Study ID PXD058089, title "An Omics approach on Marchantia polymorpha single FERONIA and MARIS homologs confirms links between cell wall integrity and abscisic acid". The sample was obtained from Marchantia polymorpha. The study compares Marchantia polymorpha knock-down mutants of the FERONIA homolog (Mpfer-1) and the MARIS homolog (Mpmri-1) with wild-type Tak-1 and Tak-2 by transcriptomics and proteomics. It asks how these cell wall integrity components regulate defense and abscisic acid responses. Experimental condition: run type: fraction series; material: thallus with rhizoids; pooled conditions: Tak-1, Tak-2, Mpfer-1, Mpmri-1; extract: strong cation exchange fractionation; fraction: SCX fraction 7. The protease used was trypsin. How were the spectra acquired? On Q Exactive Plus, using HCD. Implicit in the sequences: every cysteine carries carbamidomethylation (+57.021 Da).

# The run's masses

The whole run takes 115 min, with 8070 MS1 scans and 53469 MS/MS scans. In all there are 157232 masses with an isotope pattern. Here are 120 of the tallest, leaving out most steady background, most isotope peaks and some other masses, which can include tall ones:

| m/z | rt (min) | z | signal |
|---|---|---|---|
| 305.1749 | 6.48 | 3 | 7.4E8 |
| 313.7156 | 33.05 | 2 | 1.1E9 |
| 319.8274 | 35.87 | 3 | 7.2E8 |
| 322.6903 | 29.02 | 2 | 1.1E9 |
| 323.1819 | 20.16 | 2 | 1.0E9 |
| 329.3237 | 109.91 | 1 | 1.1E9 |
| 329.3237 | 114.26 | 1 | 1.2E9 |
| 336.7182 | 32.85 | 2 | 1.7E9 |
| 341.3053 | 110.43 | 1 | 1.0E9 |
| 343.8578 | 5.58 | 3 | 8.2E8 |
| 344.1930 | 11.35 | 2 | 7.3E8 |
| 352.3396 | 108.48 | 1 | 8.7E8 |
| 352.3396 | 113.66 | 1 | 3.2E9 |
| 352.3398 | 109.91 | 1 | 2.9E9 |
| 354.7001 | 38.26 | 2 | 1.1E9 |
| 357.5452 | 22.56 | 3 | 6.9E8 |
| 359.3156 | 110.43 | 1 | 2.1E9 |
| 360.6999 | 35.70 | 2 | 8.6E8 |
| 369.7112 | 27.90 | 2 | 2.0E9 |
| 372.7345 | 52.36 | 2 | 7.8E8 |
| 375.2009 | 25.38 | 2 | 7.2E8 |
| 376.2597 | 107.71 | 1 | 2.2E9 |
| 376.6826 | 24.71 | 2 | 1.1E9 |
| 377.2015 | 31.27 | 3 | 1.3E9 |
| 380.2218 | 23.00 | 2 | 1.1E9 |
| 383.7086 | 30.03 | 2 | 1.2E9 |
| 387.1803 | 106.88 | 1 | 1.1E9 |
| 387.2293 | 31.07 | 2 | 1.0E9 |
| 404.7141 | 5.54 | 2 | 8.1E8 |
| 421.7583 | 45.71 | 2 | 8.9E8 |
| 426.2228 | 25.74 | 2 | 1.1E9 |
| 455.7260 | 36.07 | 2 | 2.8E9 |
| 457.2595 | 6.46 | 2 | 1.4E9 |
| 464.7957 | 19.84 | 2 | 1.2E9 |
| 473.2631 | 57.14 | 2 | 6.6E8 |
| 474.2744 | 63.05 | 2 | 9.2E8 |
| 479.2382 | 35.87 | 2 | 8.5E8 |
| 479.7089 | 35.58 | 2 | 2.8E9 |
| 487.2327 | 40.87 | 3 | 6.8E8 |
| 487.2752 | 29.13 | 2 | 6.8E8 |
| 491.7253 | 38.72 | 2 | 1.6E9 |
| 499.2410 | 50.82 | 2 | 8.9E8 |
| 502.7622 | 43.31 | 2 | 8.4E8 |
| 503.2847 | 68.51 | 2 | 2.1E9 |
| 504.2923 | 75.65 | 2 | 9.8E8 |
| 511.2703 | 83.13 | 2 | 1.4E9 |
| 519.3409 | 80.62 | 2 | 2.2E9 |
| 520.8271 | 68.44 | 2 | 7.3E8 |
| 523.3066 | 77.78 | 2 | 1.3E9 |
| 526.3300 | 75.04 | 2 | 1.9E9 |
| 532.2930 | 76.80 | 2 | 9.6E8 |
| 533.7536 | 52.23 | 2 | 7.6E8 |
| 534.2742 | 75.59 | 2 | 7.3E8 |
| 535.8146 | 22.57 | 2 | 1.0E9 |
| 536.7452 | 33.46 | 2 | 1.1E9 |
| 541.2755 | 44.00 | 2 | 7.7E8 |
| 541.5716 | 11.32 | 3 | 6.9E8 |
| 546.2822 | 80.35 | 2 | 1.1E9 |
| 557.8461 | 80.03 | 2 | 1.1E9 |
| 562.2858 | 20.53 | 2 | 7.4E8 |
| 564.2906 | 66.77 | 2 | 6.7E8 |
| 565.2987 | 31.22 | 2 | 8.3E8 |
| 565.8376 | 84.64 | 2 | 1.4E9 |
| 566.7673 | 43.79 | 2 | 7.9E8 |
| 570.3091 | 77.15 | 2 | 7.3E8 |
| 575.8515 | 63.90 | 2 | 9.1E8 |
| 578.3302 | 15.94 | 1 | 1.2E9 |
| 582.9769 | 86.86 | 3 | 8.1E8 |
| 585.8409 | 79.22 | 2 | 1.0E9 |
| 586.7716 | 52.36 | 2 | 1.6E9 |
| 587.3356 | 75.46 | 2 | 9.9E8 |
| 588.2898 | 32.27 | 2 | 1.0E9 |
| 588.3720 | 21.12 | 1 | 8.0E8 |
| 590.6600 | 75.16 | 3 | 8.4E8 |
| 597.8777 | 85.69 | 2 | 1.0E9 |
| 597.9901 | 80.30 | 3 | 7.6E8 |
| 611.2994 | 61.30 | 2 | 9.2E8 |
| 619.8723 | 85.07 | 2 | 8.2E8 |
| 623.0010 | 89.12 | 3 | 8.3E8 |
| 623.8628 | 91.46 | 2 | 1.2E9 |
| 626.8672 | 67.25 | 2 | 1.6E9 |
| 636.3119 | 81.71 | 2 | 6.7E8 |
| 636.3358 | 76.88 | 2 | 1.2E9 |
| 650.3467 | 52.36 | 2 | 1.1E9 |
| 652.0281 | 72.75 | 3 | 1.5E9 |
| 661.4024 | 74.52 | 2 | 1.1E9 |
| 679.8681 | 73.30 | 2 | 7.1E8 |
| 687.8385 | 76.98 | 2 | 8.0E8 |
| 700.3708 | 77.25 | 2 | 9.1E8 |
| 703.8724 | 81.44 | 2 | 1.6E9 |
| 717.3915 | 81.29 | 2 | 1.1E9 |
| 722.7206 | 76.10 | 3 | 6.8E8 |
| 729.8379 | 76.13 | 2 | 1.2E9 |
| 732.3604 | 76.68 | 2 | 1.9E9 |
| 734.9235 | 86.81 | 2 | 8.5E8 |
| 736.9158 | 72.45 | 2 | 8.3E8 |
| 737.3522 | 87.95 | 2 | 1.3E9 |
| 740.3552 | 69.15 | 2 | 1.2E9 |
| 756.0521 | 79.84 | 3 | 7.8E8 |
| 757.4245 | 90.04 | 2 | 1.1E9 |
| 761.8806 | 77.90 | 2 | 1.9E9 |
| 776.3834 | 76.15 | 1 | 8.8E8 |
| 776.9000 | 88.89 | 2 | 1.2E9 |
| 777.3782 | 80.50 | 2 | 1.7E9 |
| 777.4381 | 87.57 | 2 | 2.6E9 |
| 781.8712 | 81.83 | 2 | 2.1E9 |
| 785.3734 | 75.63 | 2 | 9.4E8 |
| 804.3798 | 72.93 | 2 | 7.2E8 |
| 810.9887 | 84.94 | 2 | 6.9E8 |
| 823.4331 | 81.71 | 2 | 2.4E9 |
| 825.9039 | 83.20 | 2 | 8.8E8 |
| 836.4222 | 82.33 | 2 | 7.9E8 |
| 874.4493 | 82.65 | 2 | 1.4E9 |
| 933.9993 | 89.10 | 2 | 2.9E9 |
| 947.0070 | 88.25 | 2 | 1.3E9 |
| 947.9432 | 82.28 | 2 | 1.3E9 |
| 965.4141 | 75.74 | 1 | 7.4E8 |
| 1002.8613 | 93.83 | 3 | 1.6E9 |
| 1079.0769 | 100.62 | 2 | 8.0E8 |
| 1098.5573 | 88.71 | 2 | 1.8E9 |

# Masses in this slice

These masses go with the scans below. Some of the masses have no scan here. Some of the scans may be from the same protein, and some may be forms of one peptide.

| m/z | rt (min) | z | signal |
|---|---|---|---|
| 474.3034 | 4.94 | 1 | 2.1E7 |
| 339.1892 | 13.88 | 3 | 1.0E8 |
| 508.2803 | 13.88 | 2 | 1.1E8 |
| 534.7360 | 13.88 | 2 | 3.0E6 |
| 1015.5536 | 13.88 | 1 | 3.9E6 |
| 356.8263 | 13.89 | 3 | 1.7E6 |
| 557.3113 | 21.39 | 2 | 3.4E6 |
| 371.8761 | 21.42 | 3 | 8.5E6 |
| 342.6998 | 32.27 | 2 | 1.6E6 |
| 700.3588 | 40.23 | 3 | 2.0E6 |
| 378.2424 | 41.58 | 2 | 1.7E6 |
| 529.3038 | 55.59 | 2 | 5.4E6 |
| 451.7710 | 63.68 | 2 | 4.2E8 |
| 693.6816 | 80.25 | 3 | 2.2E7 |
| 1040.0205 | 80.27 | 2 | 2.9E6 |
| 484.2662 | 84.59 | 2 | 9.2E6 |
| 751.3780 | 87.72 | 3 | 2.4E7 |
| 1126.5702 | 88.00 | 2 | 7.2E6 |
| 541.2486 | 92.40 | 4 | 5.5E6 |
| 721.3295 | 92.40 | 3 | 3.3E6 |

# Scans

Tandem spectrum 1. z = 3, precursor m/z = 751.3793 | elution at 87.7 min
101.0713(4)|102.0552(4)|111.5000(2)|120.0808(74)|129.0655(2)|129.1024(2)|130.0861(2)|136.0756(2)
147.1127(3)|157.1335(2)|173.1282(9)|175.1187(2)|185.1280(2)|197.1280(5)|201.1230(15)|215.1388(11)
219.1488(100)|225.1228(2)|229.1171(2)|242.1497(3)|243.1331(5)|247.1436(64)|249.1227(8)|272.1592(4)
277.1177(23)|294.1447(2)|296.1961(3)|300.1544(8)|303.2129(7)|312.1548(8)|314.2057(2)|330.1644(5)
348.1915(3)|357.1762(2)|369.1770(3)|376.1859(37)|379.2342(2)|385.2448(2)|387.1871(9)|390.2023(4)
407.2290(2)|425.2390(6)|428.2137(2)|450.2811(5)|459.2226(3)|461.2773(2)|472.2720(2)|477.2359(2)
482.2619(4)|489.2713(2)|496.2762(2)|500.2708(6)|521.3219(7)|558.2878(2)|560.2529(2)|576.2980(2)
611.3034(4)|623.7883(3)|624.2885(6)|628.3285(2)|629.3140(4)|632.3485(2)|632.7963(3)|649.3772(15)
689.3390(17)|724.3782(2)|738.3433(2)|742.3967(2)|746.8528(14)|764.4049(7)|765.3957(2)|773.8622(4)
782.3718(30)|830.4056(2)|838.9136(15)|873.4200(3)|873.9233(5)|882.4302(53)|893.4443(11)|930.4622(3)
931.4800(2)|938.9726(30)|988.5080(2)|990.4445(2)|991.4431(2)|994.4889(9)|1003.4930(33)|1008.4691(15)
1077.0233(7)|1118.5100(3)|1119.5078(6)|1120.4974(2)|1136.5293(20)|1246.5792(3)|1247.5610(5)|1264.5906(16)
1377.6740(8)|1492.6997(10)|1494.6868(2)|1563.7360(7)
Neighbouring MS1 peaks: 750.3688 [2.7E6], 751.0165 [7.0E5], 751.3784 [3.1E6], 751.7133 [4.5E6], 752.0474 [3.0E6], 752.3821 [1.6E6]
Peak identities: 147.1127 y1, 303.2129 y2, 450.2811 y3, 521.3219 y4, 649.3772 y5, 764.4049 y6, 893.4443 y7, 1008.4691 y8, 1136.5293 y9, 1264.5906 y10, 632.7963 y10^2, 1377.6740 y11, 689.3390 y11^2, 1492.6997 y12, 746.8528 y12^2, 1563.7360 y13, 782.3718 y13^2, 838.9136 y14^2, 882.4302 y15^2, 938.9726 y16^2, 1003.4930 y17^2, 1077.0233 y18^2, 247.1436 b2, 376.1859 b3, 489.2713 b4, 576.2980 b5, 129.1024 y1-18, 130.0861 y1-17, 632.3485 y5-17, 991.4431 y8-17, 1118.5100 y9-18, 1119.5078 y9-17, 560.2529 y9-17^2, 1246.5792 y10-18, 1247.5610 y10-17, 623.7883 y10-18^2, 624.2885 y10-17^2, 738.3433 y12-17^2, 773.8622 y13-17^2, 830.4056 y14-17^2, 873.4200 y15-18^2, 873.9233 y15-17^2, 930.4622 y16-17^2, 994.4889 y17-18^2, 558.2878 b5-18, 219.1488 a2, 348.1915 a3, 461.2773 a4, 157.1335 internal LA-28, 173.1282 internal IS-28, 185.1280 internal LA, 201.1230 internal IS, 215.1388 internal EI-28, 225.1228 internal EI-18, 229.1171 internal DL, 242.1497 internal LQ, 243.1331 internal EI, 249.1227 internal FE-28, 272.1592 internal SLA, 277.1177 internal FE, 296.1961 internal ISL-18, 300.1544 internal LAD, 312.1548 internal EIS-18, 314.2057 internal ISL, 330.1644 internal EIS, 357.1762 internal DLQ, 385.2448 internal ISLA, 387.1871 internal SLAD, 390.2023 internal FEI, 428.2137 internal ADLQ, 477.2359 internal FEIS, 101.0713 Imm-Q, 102.0552 Imm-E, 120.0808 Imm-F
Rank 1: VFEISLADLQQDEDQAFRK [very high, 99%]

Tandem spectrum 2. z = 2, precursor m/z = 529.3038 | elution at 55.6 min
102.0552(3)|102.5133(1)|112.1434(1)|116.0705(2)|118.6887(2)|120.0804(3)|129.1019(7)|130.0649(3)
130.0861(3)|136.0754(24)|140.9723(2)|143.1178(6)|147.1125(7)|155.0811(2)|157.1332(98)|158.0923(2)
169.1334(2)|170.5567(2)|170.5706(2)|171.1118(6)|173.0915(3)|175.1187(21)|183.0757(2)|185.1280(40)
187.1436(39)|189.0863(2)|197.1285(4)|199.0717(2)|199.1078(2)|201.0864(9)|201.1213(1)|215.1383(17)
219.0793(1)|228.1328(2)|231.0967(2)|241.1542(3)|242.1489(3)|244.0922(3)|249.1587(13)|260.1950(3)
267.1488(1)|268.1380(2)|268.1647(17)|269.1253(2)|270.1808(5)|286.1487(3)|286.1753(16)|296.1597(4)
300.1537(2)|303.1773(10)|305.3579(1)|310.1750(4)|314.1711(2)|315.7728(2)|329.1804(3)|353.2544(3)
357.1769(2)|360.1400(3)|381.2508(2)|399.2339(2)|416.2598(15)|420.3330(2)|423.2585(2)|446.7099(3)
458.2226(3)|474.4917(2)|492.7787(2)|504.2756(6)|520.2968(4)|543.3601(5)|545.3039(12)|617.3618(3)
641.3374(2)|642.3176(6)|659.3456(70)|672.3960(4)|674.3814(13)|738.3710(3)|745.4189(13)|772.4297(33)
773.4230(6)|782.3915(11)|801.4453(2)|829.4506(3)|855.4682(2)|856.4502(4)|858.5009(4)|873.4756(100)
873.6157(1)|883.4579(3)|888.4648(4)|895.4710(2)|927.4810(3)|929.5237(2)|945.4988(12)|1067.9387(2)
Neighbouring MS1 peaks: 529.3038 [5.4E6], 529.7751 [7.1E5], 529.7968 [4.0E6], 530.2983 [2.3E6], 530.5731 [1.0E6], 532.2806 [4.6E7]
Peak identities: 175.1187 y1, 303.1773 y2, 416.2598 y3, 545.3039 y4, 659.3456 y5, 772.4297 y6, 873.4756 y7, 185.1280 b2, 286.1753 b3, 158.0923 y1-17, 286.1487 y2-17, 399.2339 y3-17, 641.3374 y5-18, 642.3176 y5-17, 855.4682 y7-18, 856.4502 y7-17, 268.1647 b3-18, 381.2508 b4-18, 157.1332 a2, 520.2968 precursor-18^2, 187.1436 internal IT-28, 197.1285 internal IT-18, 215.1383 internal IT, 228.1328 internal LN, 242.1489 internal IQ, 244.0922 internal NE, 329.1804 internal TLN, 357.1769 internal LNE, 458.2226 internal TLNE, 102.0552 Imm-E
Rank 1: AITLNEIQR [very high, 99%]

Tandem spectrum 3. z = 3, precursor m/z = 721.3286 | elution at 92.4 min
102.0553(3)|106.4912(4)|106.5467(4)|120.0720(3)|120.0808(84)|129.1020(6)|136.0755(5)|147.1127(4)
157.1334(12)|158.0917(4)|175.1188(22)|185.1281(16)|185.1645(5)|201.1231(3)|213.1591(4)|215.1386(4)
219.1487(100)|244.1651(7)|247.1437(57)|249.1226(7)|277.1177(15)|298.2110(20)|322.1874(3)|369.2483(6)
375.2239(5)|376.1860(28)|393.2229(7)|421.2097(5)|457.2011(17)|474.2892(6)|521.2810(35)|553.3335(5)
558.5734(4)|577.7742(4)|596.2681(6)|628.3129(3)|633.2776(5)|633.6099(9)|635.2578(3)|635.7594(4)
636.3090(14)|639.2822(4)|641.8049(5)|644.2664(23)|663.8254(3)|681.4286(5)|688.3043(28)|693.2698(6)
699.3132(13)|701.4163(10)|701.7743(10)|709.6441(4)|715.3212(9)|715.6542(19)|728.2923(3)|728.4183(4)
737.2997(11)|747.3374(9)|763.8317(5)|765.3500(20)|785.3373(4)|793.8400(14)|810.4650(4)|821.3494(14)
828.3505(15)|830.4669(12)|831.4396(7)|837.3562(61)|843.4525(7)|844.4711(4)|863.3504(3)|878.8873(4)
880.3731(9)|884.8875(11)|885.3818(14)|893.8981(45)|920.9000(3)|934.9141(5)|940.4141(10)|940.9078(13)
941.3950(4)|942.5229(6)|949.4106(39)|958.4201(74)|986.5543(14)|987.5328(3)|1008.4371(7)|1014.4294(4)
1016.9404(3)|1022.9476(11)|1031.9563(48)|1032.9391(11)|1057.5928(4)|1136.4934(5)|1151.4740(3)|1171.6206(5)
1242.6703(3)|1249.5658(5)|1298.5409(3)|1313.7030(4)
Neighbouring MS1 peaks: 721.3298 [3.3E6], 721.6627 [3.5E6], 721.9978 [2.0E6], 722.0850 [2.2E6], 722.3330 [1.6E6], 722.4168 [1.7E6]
Compared with scan 1, the neutral mass is about 90.15 Da lighter. Recurring here: scan 1's b2 and b3. Shifted by that mass, divided by the ion's charge: that scan's y12^2 to 701.7743 (y11^2 here), y13^2 to 737.2997 (y12^2 here), y14^2 to 793.8400 (y13^2 here), y15^2 to 837.3562 (y14^2 here), y16^2 to 893.8981 (y15^2 here).
Peak identities: 175.1188 y1, 322.1874 y2, 393.2229 y3, 521.2810 y4, 636.3090 y5, 765.3500 y6, 880.3731 y7, 1008.4371 y8, 1136.4934 y9, 701.7743 y11^2, 737.2997 y12^2, 793.8400 y13^2, 837.3562 y14^2, 893.8981 y15^2, 596.2681 y15^3, 958.4201 y16^2, 639.2822 y16^3, 1031.9563 y17^2, 688.3043 y17^3, 247.1437 b2, 376.1860 b3, 158.0917 y1-17, 747.3374 y6-18, 863.3504 y7-17, 693.2698 y11-17^2, 728.2923 y12-18^2, 828.3505 y14-18^2, 884.8875 y15-18^2, 885.3818 y15-17^2, 949.4106 y16-18^2, 1022.9476 y17-18^2, 219.1487 a2, 715.3212 precursor-18^3, 715.6542 precursor-17^3, 157.1334 internal LA-28, 185.1281 internal LA, 201.1231 internal IS, 249.1226 internal FE-28, 277.1177 internal FE, 102.0553 Imm-E, 120.0808 Imm-F
Rank 1: VFEISLADLQQDEDQAFR with a calcium ion in place of two protons (+37.947 Da) (unlocalised) [high, 90%]

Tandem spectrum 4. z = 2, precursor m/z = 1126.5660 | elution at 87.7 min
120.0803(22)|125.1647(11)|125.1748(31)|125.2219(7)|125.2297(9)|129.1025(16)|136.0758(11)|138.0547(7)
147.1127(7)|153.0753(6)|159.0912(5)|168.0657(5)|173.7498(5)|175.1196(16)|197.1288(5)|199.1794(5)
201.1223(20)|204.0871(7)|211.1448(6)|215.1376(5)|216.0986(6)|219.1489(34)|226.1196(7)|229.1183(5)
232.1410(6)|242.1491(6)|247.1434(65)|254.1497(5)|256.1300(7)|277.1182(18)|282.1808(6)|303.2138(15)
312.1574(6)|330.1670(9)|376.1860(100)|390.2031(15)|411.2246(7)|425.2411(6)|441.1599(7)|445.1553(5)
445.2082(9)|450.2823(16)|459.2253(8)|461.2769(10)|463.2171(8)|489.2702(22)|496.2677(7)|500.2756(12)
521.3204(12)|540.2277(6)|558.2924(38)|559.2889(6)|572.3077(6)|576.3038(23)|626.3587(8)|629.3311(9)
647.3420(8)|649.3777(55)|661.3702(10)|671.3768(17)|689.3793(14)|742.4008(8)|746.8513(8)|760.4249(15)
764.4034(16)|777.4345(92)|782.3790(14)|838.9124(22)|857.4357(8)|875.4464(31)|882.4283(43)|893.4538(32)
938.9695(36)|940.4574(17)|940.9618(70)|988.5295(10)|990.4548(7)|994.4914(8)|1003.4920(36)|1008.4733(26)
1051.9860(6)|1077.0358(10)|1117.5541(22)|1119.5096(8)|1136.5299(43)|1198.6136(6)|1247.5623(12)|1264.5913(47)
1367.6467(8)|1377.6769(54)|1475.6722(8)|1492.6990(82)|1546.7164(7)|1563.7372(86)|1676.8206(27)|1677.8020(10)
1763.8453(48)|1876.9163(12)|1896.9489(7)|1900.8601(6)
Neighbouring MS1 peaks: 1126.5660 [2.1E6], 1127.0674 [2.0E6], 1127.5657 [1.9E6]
The same neutral mass as scan 1, at another charge and at about the same time. Recurring here: that scan's y12^2, y13, y13^2, y14^2, y15^2, y16^2, y17^2 and y18^2.
Peak identities: 147.1127 y1, 303.2138 y2, 450.2823 y3, 521.3204 y4, 649.3777 y5, 764.4034 y6, 893.4538 y7, 1008.4733 y8, 1136.5299 y9, 1264.5913 y10, 1377.6769 y11, 1492.6990 y12, 746.8513 y12^2, 1563.7372 y13, 782.3790 y13^2, 1676.8206 y14, 838.9124 y14^2, 1763.8453 y15, 882.4283 y15^2, 1876.9163 y16, 938.9695 y16^2, 1003.4920 y17^2, 1077.0358 y18^2, 247.1434 b2, 376.1860 b3, 489.2702 b4, 576.3038 b5, 689.3793 b6, 760.4249 b7, 875.4464 b8, 988.5295 b9, 129.1025 y1-18, 990.4548 y8-18, 1119.5096 y9-17, 1247.5623 y10-17, 1475.6722 y12-17, 1546.7164 y13-17, 994.4914 y17-18^2, 558.2924 b5-18, 671.3768 b6-18, 857.4357 b8-18, 219.1489 a2, 461.2769 a4, 1117.5541 precursor-18^2, 201.1223 internal IS, 229.1183 internal DL, 242.1491 internal LQ, 277.1182 internal FE, 312.1574 internal EIS-18, 330.1670 internal EIS, 390.2031 internal FEI, 120.0803 Imm-F
Rank 1: VFEISLADLQQDEDQAFRK [very high, 99%]

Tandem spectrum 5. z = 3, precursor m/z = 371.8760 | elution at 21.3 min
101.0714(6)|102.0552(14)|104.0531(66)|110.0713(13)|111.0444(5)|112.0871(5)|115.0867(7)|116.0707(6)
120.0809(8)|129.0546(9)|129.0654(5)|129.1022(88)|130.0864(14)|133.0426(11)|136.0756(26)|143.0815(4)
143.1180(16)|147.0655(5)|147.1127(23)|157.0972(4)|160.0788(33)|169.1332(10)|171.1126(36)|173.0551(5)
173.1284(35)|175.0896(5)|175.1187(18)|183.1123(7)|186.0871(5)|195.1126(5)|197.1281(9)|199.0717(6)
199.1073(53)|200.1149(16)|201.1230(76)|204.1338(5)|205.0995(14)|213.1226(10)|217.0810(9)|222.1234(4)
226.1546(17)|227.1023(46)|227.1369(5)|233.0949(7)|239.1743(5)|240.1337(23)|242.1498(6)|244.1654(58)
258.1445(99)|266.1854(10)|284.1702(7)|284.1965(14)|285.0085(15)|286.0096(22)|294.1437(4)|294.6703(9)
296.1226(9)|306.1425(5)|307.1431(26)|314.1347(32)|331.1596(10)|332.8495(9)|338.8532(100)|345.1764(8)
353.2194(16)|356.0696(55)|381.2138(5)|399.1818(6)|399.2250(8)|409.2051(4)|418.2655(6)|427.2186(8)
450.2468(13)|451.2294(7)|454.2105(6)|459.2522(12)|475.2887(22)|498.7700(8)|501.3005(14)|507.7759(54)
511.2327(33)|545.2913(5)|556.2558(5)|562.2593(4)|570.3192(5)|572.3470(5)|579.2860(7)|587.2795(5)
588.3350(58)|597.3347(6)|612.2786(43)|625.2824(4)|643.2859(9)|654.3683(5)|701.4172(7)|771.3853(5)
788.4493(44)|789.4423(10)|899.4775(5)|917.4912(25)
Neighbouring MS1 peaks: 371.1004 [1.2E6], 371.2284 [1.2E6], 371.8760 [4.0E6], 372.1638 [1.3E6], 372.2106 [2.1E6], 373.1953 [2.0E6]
Peak identities: 147.1127 y1, 244.1654 y2, 501.3005 y4, 588.3350 y5, 294.6703 y5^2, 701.4172 y6, 788.4493 y7, 917.4912 y8, 459.2522 y8^2, 507.7759 y9^2, 338.8532 y9^3, 197.1281 b2, 129.1022 y1-18, 130.0864 y1-17, 226.1546 y2-18, 227.1369 y2-17, 242.1498 y4-18^2, 570.3192 y5-18, 899.4775 y8-18, 450.2468 y8-18^2, 498.7700 y9-18^2, 427.2186 b8-17^2, 169.1332 a2, 296.1226 internal PES-18, 314.1347 internal PES, 345.1764 internal SEK, 102.0552 Imm-E
Rank 1: VPESISEKPK [very high, 99%]

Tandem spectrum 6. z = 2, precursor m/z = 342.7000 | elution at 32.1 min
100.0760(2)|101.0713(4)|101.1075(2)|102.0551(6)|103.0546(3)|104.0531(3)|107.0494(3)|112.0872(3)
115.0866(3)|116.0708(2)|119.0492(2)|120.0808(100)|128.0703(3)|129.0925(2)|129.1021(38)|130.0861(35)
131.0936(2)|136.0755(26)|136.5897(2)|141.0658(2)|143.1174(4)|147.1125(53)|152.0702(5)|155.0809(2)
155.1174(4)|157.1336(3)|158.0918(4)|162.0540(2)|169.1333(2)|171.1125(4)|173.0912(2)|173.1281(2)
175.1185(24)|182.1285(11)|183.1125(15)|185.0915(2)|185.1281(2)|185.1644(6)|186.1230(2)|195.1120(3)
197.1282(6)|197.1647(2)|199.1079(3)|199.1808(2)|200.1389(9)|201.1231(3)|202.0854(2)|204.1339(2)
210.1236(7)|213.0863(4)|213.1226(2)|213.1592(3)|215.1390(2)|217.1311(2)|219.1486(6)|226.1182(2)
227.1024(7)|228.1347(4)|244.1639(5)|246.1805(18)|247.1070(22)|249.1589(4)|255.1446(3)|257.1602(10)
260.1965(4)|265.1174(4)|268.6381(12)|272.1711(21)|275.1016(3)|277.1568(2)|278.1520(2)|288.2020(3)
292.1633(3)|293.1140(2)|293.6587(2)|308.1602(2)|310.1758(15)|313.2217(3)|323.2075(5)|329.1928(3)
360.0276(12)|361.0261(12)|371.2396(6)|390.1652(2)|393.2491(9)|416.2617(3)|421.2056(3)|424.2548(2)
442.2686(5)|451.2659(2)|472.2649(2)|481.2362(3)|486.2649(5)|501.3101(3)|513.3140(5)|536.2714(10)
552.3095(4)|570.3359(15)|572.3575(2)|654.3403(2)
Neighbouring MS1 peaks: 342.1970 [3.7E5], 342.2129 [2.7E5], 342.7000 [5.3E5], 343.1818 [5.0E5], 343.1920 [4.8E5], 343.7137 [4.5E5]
Peak identities: nothing assigned
Rank 1: no reliable match

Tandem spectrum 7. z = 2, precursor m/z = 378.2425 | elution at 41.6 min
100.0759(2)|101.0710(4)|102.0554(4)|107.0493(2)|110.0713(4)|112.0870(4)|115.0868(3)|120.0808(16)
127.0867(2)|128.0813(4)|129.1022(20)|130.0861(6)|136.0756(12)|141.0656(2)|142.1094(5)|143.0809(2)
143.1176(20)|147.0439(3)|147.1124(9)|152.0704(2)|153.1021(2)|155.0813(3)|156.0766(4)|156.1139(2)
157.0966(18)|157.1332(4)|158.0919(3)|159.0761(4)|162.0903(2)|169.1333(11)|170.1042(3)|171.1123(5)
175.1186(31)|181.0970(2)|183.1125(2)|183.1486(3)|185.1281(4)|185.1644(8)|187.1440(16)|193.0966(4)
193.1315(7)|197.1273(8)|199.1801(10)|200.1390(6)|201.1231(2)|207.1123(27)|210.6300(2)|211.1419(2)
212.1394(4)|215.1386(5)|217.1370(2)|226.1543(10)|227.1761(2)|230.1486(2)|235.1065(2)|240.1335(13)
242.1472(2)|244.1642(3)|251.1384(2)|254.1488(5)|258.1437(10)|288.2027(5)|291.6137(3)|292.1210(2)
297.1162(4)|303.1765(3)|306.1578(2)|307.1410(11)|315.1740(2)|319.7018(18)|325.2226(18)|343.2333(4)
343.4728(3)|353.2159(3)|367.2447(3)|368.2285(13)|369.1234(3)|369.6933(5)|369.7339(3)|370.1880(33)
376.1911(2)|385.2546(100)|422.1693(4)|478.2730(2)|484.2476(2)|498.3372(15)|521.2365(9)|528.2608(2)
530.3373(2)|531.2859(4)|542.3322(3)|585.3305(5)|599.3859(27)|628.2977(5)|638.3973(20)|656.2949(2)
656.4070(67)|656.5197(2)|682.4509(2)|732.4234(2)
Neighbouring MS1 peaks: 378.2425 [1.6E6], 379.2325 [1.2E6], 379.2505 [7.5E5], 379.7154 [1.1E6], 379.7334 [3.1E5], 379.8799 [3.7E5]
Peak identities: 175.1186 y1, 288.2027 y2, 385.2546 y3, 498.3372 y4, 599.3859 y5, 656.4070 y6, 157.0966 b2, 258.1437 b3, 158.0919 y1-17, 367.2447 y3-18, 368.2285 y3-17, 638.3973 y6-18, 319.7018 y6-18^2, 240.1335 b3-18, 353.2159 b4-18, 129.1022 a2, 230.1486 a3, 141.0656 internal GT-18, 159.0761 internal GT, 183.1486 internal IP-28, 187.1440 internal TI-28, 197.1273 internal TI-18, 211.1419 internal IP, 215.1386 internal TI, 112.0870 Imm-R-17
Rank 1: VGTIPLR [very high, 99%]

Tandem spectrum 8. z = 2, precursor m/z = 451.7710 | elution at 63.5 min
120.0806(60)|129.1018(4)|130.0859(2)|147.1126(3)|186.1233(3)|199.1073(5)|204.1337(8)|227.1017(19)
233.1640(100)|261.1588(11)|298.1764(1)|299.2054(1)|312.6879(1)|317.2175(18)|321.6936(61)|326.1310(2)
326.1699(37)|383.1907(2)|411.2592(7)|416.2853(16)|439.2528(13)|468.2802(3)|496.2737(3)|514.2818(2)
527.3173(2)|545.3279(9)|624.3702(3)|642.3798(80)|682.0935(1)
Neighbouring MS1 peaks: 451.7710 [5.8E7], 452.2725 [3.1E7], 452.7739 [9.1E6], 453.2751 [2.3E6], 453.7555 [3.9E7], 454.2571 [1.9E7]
Peak identities: 147.1126 y1, 204.1337 y2, 317.2175 y3, 416.2853 y4, 545.3279 y5, 642.3798 y6, 321.6936 y6^2, 261.1588 b2, 129.1018 y1-18, 130.0859 y1-17, 186.1233 y2-18, 299.2054 y3-18, 527.3173 y5-18, 624.3702 y6-18, 312.6879 y6-18^2, 233.1640 a2, 199.1073 internal PE-28, 227.1017 internal PE, 326.1699 internal PEV, 439.2528 internal IPEV, 496.2737 internal PEVIG, 120.0806 Imm-F
Rank 1: FIPEVIGK [very high, 99%]

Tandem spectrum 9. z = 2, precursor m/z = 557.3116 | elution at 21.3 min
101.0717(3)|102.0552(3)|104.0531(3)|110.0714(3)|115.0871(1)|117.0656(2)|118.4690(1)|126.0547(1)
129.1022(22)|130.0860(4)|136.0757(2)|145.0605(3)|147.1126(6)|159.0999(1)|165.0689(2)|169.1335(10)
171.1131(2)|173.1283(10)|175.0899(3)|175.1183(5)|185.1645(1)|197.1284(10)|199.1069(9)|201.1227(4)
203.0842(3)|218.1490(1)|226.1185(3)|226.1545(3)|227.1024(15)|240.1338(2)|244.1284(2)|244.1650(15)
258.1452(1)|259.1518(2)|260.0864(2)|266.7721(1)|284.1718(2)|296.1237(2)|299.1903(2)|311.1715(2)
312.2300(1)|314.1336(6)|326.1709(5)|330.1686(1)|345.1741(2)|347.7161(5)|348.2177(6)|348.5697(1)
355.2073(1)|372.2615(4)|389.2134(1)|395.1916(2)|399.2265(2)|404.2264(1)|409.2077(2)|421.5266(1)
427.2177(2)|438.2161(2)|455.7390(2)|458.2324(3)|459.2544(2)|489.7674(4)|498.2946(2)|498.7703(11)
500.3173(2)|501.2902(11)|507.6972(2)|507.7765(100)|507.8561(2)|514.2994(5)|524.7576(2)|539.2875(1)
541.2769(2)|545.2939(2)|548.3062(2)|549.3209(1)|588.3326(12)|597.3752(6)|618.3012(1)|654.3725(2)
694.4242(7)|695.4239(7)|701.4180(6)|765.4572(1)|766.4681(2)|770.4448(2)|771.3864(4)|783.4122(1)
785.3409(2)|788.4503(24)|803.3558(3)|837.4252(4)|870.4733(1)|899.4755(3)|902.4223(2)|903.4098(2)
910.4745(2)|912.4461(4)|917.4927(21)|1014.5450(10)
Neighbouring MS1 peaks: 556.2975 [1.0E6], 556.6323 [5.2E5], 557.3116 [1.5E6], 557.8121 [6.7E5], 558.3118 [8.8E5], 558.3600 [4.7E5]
The same neutral mass as scan 5, at another charge and at about the same time. Shared peaks include scan 5's y1, y2, y5, y6, y7, y8, y8^2 and y9^2.
Peak identities: 147.1126 y1, 244.1650 y2, 372.2615 y3, 588.3326 y5, 701.4180 y6, 788.4503 y7, 917.4927 y8, 459.2544 y8^2, 1014.5450 y9, 507.7765 y9^2, 197.1284 b2, 326.1709 b3, 129.1022 y1-18, 130.0860 y1-17, 226.1545 y2-18, 770.4448 y7-18, 899.4755 y8-18, 498.7703 y9-18^2, 395.1916 b4-18, 427.2177 b8-17^2, 169.1335 a2, 548.3062 precursor-18^2, 173.1283 internal SI-28, 199.1069 internal PE-28, 201.1227 internal SI, 227.1024 internal PE, 240.1338 internal EK-18, 258.1452 internal EK, 296.1237 internal PES-18, 314.1336 internal PES, 345.1741 internal SEK, 102.0552 Imm-E
Rank 1: VPESISEKPK [very high, 99%]

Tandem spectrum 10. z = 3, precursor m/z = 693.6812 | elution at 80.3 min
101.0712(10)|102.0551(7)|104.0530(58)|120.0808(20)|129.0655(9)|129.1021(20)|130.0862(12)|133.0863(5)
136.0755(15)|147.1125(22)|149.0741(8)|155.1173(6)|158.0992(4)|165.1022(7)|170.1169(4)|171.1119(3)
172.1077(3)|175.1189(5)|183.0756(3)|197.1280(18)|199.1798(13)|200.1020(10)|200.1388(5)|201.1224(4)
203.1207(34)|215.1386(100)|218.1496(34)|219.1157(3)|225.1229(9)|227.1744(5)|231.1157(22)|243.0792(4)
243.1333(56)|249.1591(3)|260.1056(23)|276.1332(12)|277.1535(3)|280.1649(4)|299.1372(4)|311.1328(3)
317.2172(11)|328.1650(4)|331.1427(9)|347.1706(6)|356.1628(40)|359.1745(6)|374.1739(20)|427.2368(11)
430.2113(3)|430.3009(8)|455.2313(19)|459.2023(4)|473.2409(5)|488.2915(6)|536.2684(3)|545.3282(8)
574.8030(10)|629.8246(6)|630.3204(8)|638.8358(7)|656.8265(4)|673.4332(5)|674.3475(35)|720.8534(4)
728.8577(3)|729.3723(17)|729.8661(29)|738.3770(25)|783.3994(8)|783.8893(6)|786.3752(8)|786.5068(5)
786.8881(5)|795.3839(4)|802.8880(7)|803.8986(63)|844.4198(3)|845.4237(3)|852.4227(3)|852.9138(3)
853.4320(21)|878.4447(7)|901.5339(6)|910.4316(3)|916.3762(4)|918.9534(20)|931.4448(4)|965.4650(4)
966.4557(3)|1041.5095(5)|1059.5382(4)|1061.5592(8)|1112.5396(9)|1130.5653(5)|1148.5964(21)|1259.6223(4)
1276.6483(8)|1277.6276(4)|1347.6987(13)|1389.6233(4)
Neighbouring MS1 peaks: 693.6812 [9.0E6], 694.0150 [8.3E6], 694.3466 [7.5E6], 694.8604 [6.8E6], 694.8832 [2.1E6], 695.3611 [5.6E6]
Peak identities: 147.1125 y1, 218.1496 y2, 317.2172 y3, 430.3009 y4, 545.3282 y5, 786.5068 y7, 901.5339 y8, 1061.5592 y9, 1148.5964 y10, 574.8030 y10^2, 1276.6483 y11, 638.8358 y11^2, 1347.6987 y12, 674.3475 y12^2, 738.3770 y13^2, 803.8986 y14^2, 853.4320 y15^2, 918.9534 y16^2, 243.1333 b2, 374.1739 b3, 473.2409 b4, 931.4448 b8, 129.1021 y1-18, 130.0862 y1-17, 200.1388 y2-18, 201.1224 y2-17, 1259.6223 y11-17, 629.8246 y11-18^2, 630.3204 y11-17^2, 729.3723 y13-18^2, 729.8661 y13-17^2, 795.3839 y14-17^2, 844.4198 y15-18^2, 910.4316 y16-17^2, 225.1229 b2-18, 356.1628 b3-18, 455.2313 b4-18, 102.0551 a1, 215.1386 a2, 171.1119 internal VA, 172.1077 internal QA-28, 200.1020 internal QA, 203.1207 internal MV-28, 231.1157 internal MV, 260.1056 internal MQ, 331.1427 internal MQA, 359.1745 internal VMQ, 430.2113 internal VMQA, 459.2023 internal MQAQ, 101.0712 Imm-Q, 104.0530 Imm-M
Rank 1: EIMVMQAQSCDLKDLVAK [very high, 99%]

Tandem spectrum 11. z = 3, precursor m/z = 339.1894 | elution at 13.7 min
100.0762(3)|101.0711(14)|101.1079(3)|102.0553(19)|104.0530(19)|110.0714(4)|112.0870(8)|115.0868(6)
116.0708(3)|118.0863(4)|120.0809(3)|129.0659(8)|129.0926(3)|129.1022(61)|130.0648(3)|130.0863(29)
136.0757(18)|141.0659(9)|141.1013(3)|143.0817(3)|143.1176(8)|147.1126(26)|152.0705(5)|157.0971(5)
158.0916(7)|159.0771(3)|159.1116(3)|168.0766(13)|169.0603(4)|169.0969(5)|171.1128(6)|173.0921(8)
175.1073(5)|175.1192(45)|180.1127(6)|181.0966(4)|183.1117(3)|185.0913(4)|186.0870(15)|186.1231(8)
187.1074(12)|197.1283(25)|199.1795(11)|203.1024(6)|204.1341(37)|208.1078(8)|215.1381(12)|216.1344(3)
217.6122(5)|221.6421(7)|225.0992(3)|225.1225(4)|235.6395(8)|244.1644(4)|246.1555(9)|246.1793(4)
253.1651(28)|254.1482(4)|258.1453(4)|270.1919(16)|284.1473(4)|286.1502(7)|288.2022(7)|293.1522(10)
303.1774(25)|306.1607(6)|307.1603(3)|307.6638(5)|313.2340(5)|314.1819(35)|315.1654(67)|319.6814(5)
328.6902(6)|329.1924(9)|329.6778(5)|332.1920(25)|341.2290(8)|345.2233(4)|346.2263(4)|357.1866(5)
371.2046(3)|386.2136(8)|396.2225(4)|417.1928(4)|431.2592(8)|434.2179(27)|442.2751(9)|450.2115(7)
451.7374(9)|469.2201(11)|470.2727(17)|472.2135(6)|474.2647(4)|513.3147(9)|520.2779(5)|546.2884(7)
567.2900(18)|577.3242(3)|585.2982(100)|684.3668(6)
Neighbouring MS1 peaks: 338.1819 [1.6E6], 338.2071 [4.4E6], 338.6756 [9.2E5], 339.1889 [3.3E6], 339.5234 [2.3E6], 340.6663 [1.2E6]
Peak identities: 147.1126 y1, 204.1341 y2, 332.1920 y3, 431.2592 y4, 216.1344 y4^2, 546.2884 y5, 451.7374 y8^2, 270.1919 b2, 341.2290 b3, 470.2727 b4, 235.6395 b4^2, 585.2982 b5, 293.1522 b5^2, 684.3668 b6, 129.1022 y1-18, 130.0863 y1-17, 186.1231 y2-18, 187.1074 y2-17, 314.1819 y3-18, 315.1654 y3-17, 253.1651 b2-17, 567.2900 b5-18, 284.1473 b5-18^2, 313.2340 a3, 442.2751 a4, 357.1866 internal RAE, 472.2135 internal RAED, 101.0711 Imm-Q, 101.1079 Imm-K, 102.0553 Imm-E, 112.0870 Imm-R-17
Rank 1: LRAEDVQGK [very high, 99%]

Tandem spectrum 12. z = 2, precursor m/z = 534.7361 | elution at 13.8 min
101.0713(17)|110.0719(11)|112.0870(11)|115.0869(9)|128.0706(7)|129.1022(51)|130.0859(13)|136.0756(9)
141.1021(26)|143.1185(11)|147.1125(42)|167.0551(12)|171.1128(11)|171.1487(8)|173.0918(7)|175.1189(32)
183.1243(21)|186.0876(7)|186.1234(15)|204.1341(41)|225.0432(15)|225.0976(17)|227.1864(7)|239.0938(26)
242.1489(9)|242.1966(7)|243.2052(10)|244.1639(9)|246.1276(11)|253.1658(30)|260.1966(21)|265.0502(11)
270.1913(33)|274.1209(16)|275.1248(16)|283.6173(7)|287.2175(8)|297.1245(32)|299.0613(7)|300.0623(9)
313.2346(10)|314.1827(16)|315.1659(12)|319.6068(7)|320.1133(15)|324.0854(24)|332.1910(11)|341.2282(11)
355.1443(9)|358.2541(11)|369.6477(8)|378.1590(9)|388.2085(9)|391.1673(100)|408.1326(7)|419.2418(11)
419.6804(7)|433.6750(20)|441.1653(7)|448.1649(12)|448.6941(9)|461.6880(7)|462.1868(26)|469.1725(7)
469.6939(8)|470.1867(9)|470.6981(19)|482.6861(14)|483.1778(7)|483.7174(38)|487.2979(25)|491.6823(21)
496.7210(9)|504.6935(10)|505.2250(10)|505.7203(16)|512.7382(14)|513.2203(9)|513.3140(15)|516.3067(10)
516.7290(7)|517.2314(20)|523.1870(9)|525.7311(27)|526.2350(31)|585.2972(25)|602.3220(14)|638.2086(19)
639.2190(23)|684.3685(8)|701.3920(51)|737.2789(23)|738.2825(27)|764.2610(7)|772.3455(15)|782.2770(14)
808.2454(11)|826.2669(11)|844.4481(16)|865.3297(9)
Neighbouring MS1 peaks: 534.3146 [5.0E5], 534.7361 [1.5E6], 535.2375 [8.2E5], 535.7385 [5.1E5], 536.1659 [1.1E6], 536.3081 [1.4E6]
Compared with scan 11, this peptide measures about 52.91 Da heavier. The peaks in common include that scan's b2, b3, y1, y2 and y3. Shifted by that mass, divided by the ion's charge: scan 11's b4 to 523.1870, b5 to 638.2086, b5^2 to 319.6068, b6 to 737.2789.
Peak identities: 147.1125 y1, 204.1341 y2, 332.1910 y3, 270.1913 b2, 341.2282 b3, 523.1870 b4, 638.2086 b5, 319.6068 b5^2, 737.2789 b6, 865.3297 b7, 461.6880 b8^2, 129.1022 y1-18, 130.0859 y1-17, 186.1234 y2-18, 314.1827 y3-18, 315.1659 y3-17, 253.1658 b2-17, 242.1966 a2, 313.2346 a3, 525.7311 precursor-18^2, 101.0713 Imm-Q, 112.0870 Imm-R-17, 526.2350 precursor-18^2+i
Rank 1: LRAEDVQGK + an iron(III) ion in place of three protons (+52.911 Da) (site open) [high, 90%]

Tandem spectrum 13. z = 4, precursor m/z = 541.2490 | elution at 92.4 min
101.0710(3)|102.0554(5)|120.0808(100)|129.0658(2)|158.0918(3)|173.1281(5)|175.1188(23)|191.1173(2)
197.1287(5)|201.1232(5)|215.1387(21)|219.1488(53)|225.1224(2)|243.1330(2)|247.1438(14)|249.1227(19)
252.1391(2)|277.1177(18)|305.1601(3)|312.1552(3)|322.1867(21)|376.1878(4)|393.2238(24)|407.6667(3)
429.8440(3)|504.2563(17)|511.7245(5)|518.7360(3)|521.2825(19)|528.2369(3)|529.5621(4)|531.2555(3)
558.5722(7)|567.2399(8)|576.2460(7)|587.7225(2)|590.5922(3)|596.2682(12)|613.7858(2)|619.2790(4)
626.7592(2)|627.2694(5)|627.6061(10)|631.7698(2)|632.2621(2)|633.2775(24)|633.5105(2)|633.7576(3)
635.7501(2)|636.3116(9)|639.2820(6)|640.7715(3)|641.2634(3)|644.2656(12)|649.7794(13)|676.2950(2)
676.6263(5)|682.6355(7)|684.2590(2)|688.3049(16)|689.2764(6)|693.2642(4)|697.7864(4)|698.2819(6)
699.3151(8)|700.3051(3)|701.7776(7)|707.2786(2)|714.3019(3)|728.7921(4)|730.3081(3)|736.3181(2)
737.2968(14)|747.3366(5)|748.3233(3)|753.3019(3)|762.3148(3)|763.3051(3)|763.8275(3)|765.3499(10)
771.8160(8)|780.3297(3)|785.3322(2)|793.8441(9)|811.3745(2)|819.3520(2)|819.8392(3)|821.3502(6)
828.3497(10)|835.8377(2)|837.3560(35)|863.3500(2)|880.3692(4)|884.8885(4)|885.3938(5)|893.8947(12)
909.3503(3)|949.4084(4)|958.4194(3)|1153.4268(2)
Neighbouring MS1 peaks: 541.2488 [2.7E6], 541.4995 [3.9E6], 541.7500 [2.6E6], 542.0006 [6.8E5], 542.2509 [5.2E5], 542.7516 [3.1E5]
Same neutral mass and time as scan 3, whose y12^2, y13^2, y14^2, y15^2, y15^3, y16^2, y16^3 and y17^3 recur. So this is probably the same peptide, though this scan can't settle it alone.
Peak identities: nothing assigned
Rank 1: no peptide assigned

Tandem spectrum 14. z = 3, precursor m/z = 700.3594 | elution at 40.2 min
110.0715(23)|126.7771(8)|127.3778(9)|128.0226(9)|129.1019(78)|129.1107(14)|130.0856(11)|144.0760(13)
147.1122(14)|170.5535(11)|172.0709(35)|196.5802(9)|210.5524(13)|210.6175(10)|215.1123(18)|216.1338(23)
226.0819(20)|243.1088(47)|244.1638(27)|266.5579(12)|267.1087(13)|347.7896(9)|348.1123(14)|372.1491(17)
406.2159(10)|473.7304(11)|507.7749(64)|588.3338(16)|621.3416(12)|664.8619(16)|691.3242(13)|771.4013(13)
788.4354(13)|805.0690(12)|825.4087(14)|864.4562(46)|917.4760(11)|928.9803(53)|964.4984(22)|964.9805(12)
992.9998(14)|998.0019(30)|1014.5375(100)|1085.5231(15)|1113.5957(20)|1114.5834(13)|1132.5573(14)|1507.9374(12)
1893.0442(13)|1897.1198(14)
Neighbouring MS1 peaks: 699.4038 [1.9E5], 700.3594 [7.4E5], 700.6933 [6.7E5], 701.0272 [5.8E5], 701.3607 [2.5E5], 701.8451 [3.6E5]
Against scan 9, this peptide measures about 985.45 Da heavier. Recurring here: scan 9's y1, y2, y5, y7, y8, y9 and y9^2.
Peak identities: 147.1122 y1, 244.1638 y2, 588.3338 y5, 788.4354 y7, 917.4760 y8, 1014.5375 y9, 507.7749 y9^2, 1113.5957 y10, 664.8619 y12^2, 864.4562 y16^2, 928.9803 y17^2, 964.4984 y18^2, 992.9998 y19^2, 172.0709 b2, 243.1088 b3, 372.1491 b4, 1085.5231 b11, 129.1019 y1-18, 130.0856 y1-17, 226.0819 b3-17, 144.0760 a2, 215.1123 a3, 216.1338 internal SK
Rank 1: NGAEGENVSKVPESISEKPK [very high, 99%]

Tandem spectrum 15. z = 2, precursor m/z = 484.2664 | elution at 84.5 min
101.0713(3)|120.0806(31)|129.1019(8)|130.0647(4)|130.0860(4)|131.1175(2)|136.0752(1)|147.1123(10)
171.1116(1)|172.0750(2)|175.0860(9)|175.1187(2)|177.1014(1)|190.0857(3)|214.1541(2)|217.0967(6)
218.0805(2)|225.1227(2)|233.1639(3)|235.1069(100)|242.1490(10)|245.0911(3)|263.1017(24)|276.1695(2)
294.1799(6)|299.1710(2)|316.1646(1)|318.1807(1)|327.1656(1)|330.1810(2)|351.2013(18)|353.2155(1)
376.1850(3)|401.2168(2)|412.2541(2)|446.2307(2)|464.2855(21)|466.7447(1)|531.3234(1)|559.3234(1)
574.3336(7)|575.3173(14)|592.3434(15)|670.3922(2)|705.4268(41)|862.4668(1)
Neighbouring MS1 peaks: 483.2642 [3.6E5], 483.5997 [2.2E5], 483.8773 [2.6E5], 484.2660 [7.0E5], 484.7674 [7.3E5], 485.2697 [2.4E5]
Peak identities: 147.1123 y1, 294.1799 y2, 351.2013 y3, 464.2855 y4, 592.3434 y5, 705.4268 y6, 353.2155 y6^2, 263.1017 b2, 376.1850 b3, 129.1019 y1-18, 130.0860 y1-17, 276.1695 y2-18, 575.3173 y5-17, 245.0911 b2-18, 235.1069 a2, 171.1116 internal LG, 214.1541 internal LQ-28, 242.1490 internal LQ, 299.1710 internal QLG, 318.1807 internal LGF, 412.2541 internal LQLG, 101.0713 Imm-Q, 120.0806 Imm-F
Rank 1: DFLQLGFK [very high, 99%]

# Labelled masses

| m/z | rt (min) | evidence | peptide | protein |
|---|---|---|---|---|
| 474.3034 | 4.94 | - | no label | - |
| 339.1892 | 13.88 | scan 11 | LRAEDVQGK | Small ribosomal subunit protein eS1 (A0A176W283) |
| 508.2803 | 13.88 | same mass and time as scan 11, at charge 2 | LRAEDVQGK | Small ribosomal subunit protein eS1 (A0A176W283) |
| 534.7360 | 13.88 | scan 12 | LRAEDVQGK + an iron(III) ion in place of three protons (+52.911 Da) (site open) | Small ribosomal subunit protein eS1 (A0A176W283) |
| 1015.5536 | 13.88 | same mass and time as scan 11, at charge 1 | LRAEDVQGK | Small ribosomal subunit protein eS1 (A0A176W283) |
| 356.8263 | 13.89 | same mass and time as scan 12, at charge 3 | LRAEDVQGK and an iron(III) ion in place of three protons (+52.911 Da), position not fixed by the fragments | Small ribosomal subunit protein eS1 (A0A176W283) |
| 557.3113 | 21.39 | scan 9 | VPESISEKPK | Intron-binding protein aquarius (A0A176WNA2) |
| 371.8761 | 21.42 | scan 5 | VPESISEKPK | Intron-binding protein aquarius (A0A176WNA2) |
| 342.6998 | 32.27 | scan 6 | no label | - |
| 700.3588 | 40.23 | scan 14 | NGAEGENVSKVPESISEKPK | Intron-binding protein aquarius (A0A176WNA2) |
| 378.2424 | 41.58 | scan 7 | VGTIPLR | Small ribosomal subunit protein eS1 (A0A176W283) |
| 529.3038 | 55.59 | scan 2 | AITLNEIQR | Intron-binding protein aquarius (A0A176WNA2) |
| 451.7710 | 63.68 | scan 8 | FIPEVIGK | Small ribosomal subunit protein eS1 (A0A176W283) |
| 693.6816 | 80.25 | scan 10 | EIMVMQAQSCDLKDLVAK | Small ribosomal subunit protein eS1 (A0A176W283) |
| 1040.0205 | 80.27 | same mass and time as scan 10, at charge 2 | EIMVMQAQSCDLKDLVAK | Small ribosomal subunit protein eS1 (A0A176W283) |
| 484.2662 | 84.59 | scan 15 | DFLQLGFK | Intron-binding protein aquarius (A0A176WNA2) |
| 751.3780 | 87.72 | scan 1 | VFEISLADLQQDEDQAFRK | Small ribosomal subunit protein eS1 (A0A176W283) |
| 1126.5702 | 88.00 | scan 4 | VFEISLADLQQDEDQAFRK | Small ribosomal subunit protein eS1 (A0A176W283) |
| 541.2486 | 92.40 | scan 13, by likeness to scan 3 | VFEISLADLQQDEDQAFR plus a calcium ion in place of two protons (+37.947 Da), site not determined | Small ribosomal subunit protein eS1 (A0A176W283) |
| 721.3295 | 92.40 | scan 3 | VFEISLADLQQDEDQAFR + a calcium ion in place of two protons (+37.947 Da) (site open) | Small ribosomal subunit protein eS1 (A0A176W283) |

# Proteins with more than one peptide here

- Scans 1, 3, 4, 7, 8, 10, 11 and 12: 6 peptides of Small ribosomal subunit protein eS1 (AXG93_4666s1090, A0A176W283). These scans cover residues 65-83, 86-94, 170-195 and 376-382 of its 698 residues.
- Scans 2, 5, 9, 14 and 15: 4 peptides of Intron-binding protein aquarius (AXG93_1952s1110, A0A176WNA2). These scans cover residues 46-54, 896-915 and 1184-1191 of its 1709 residues.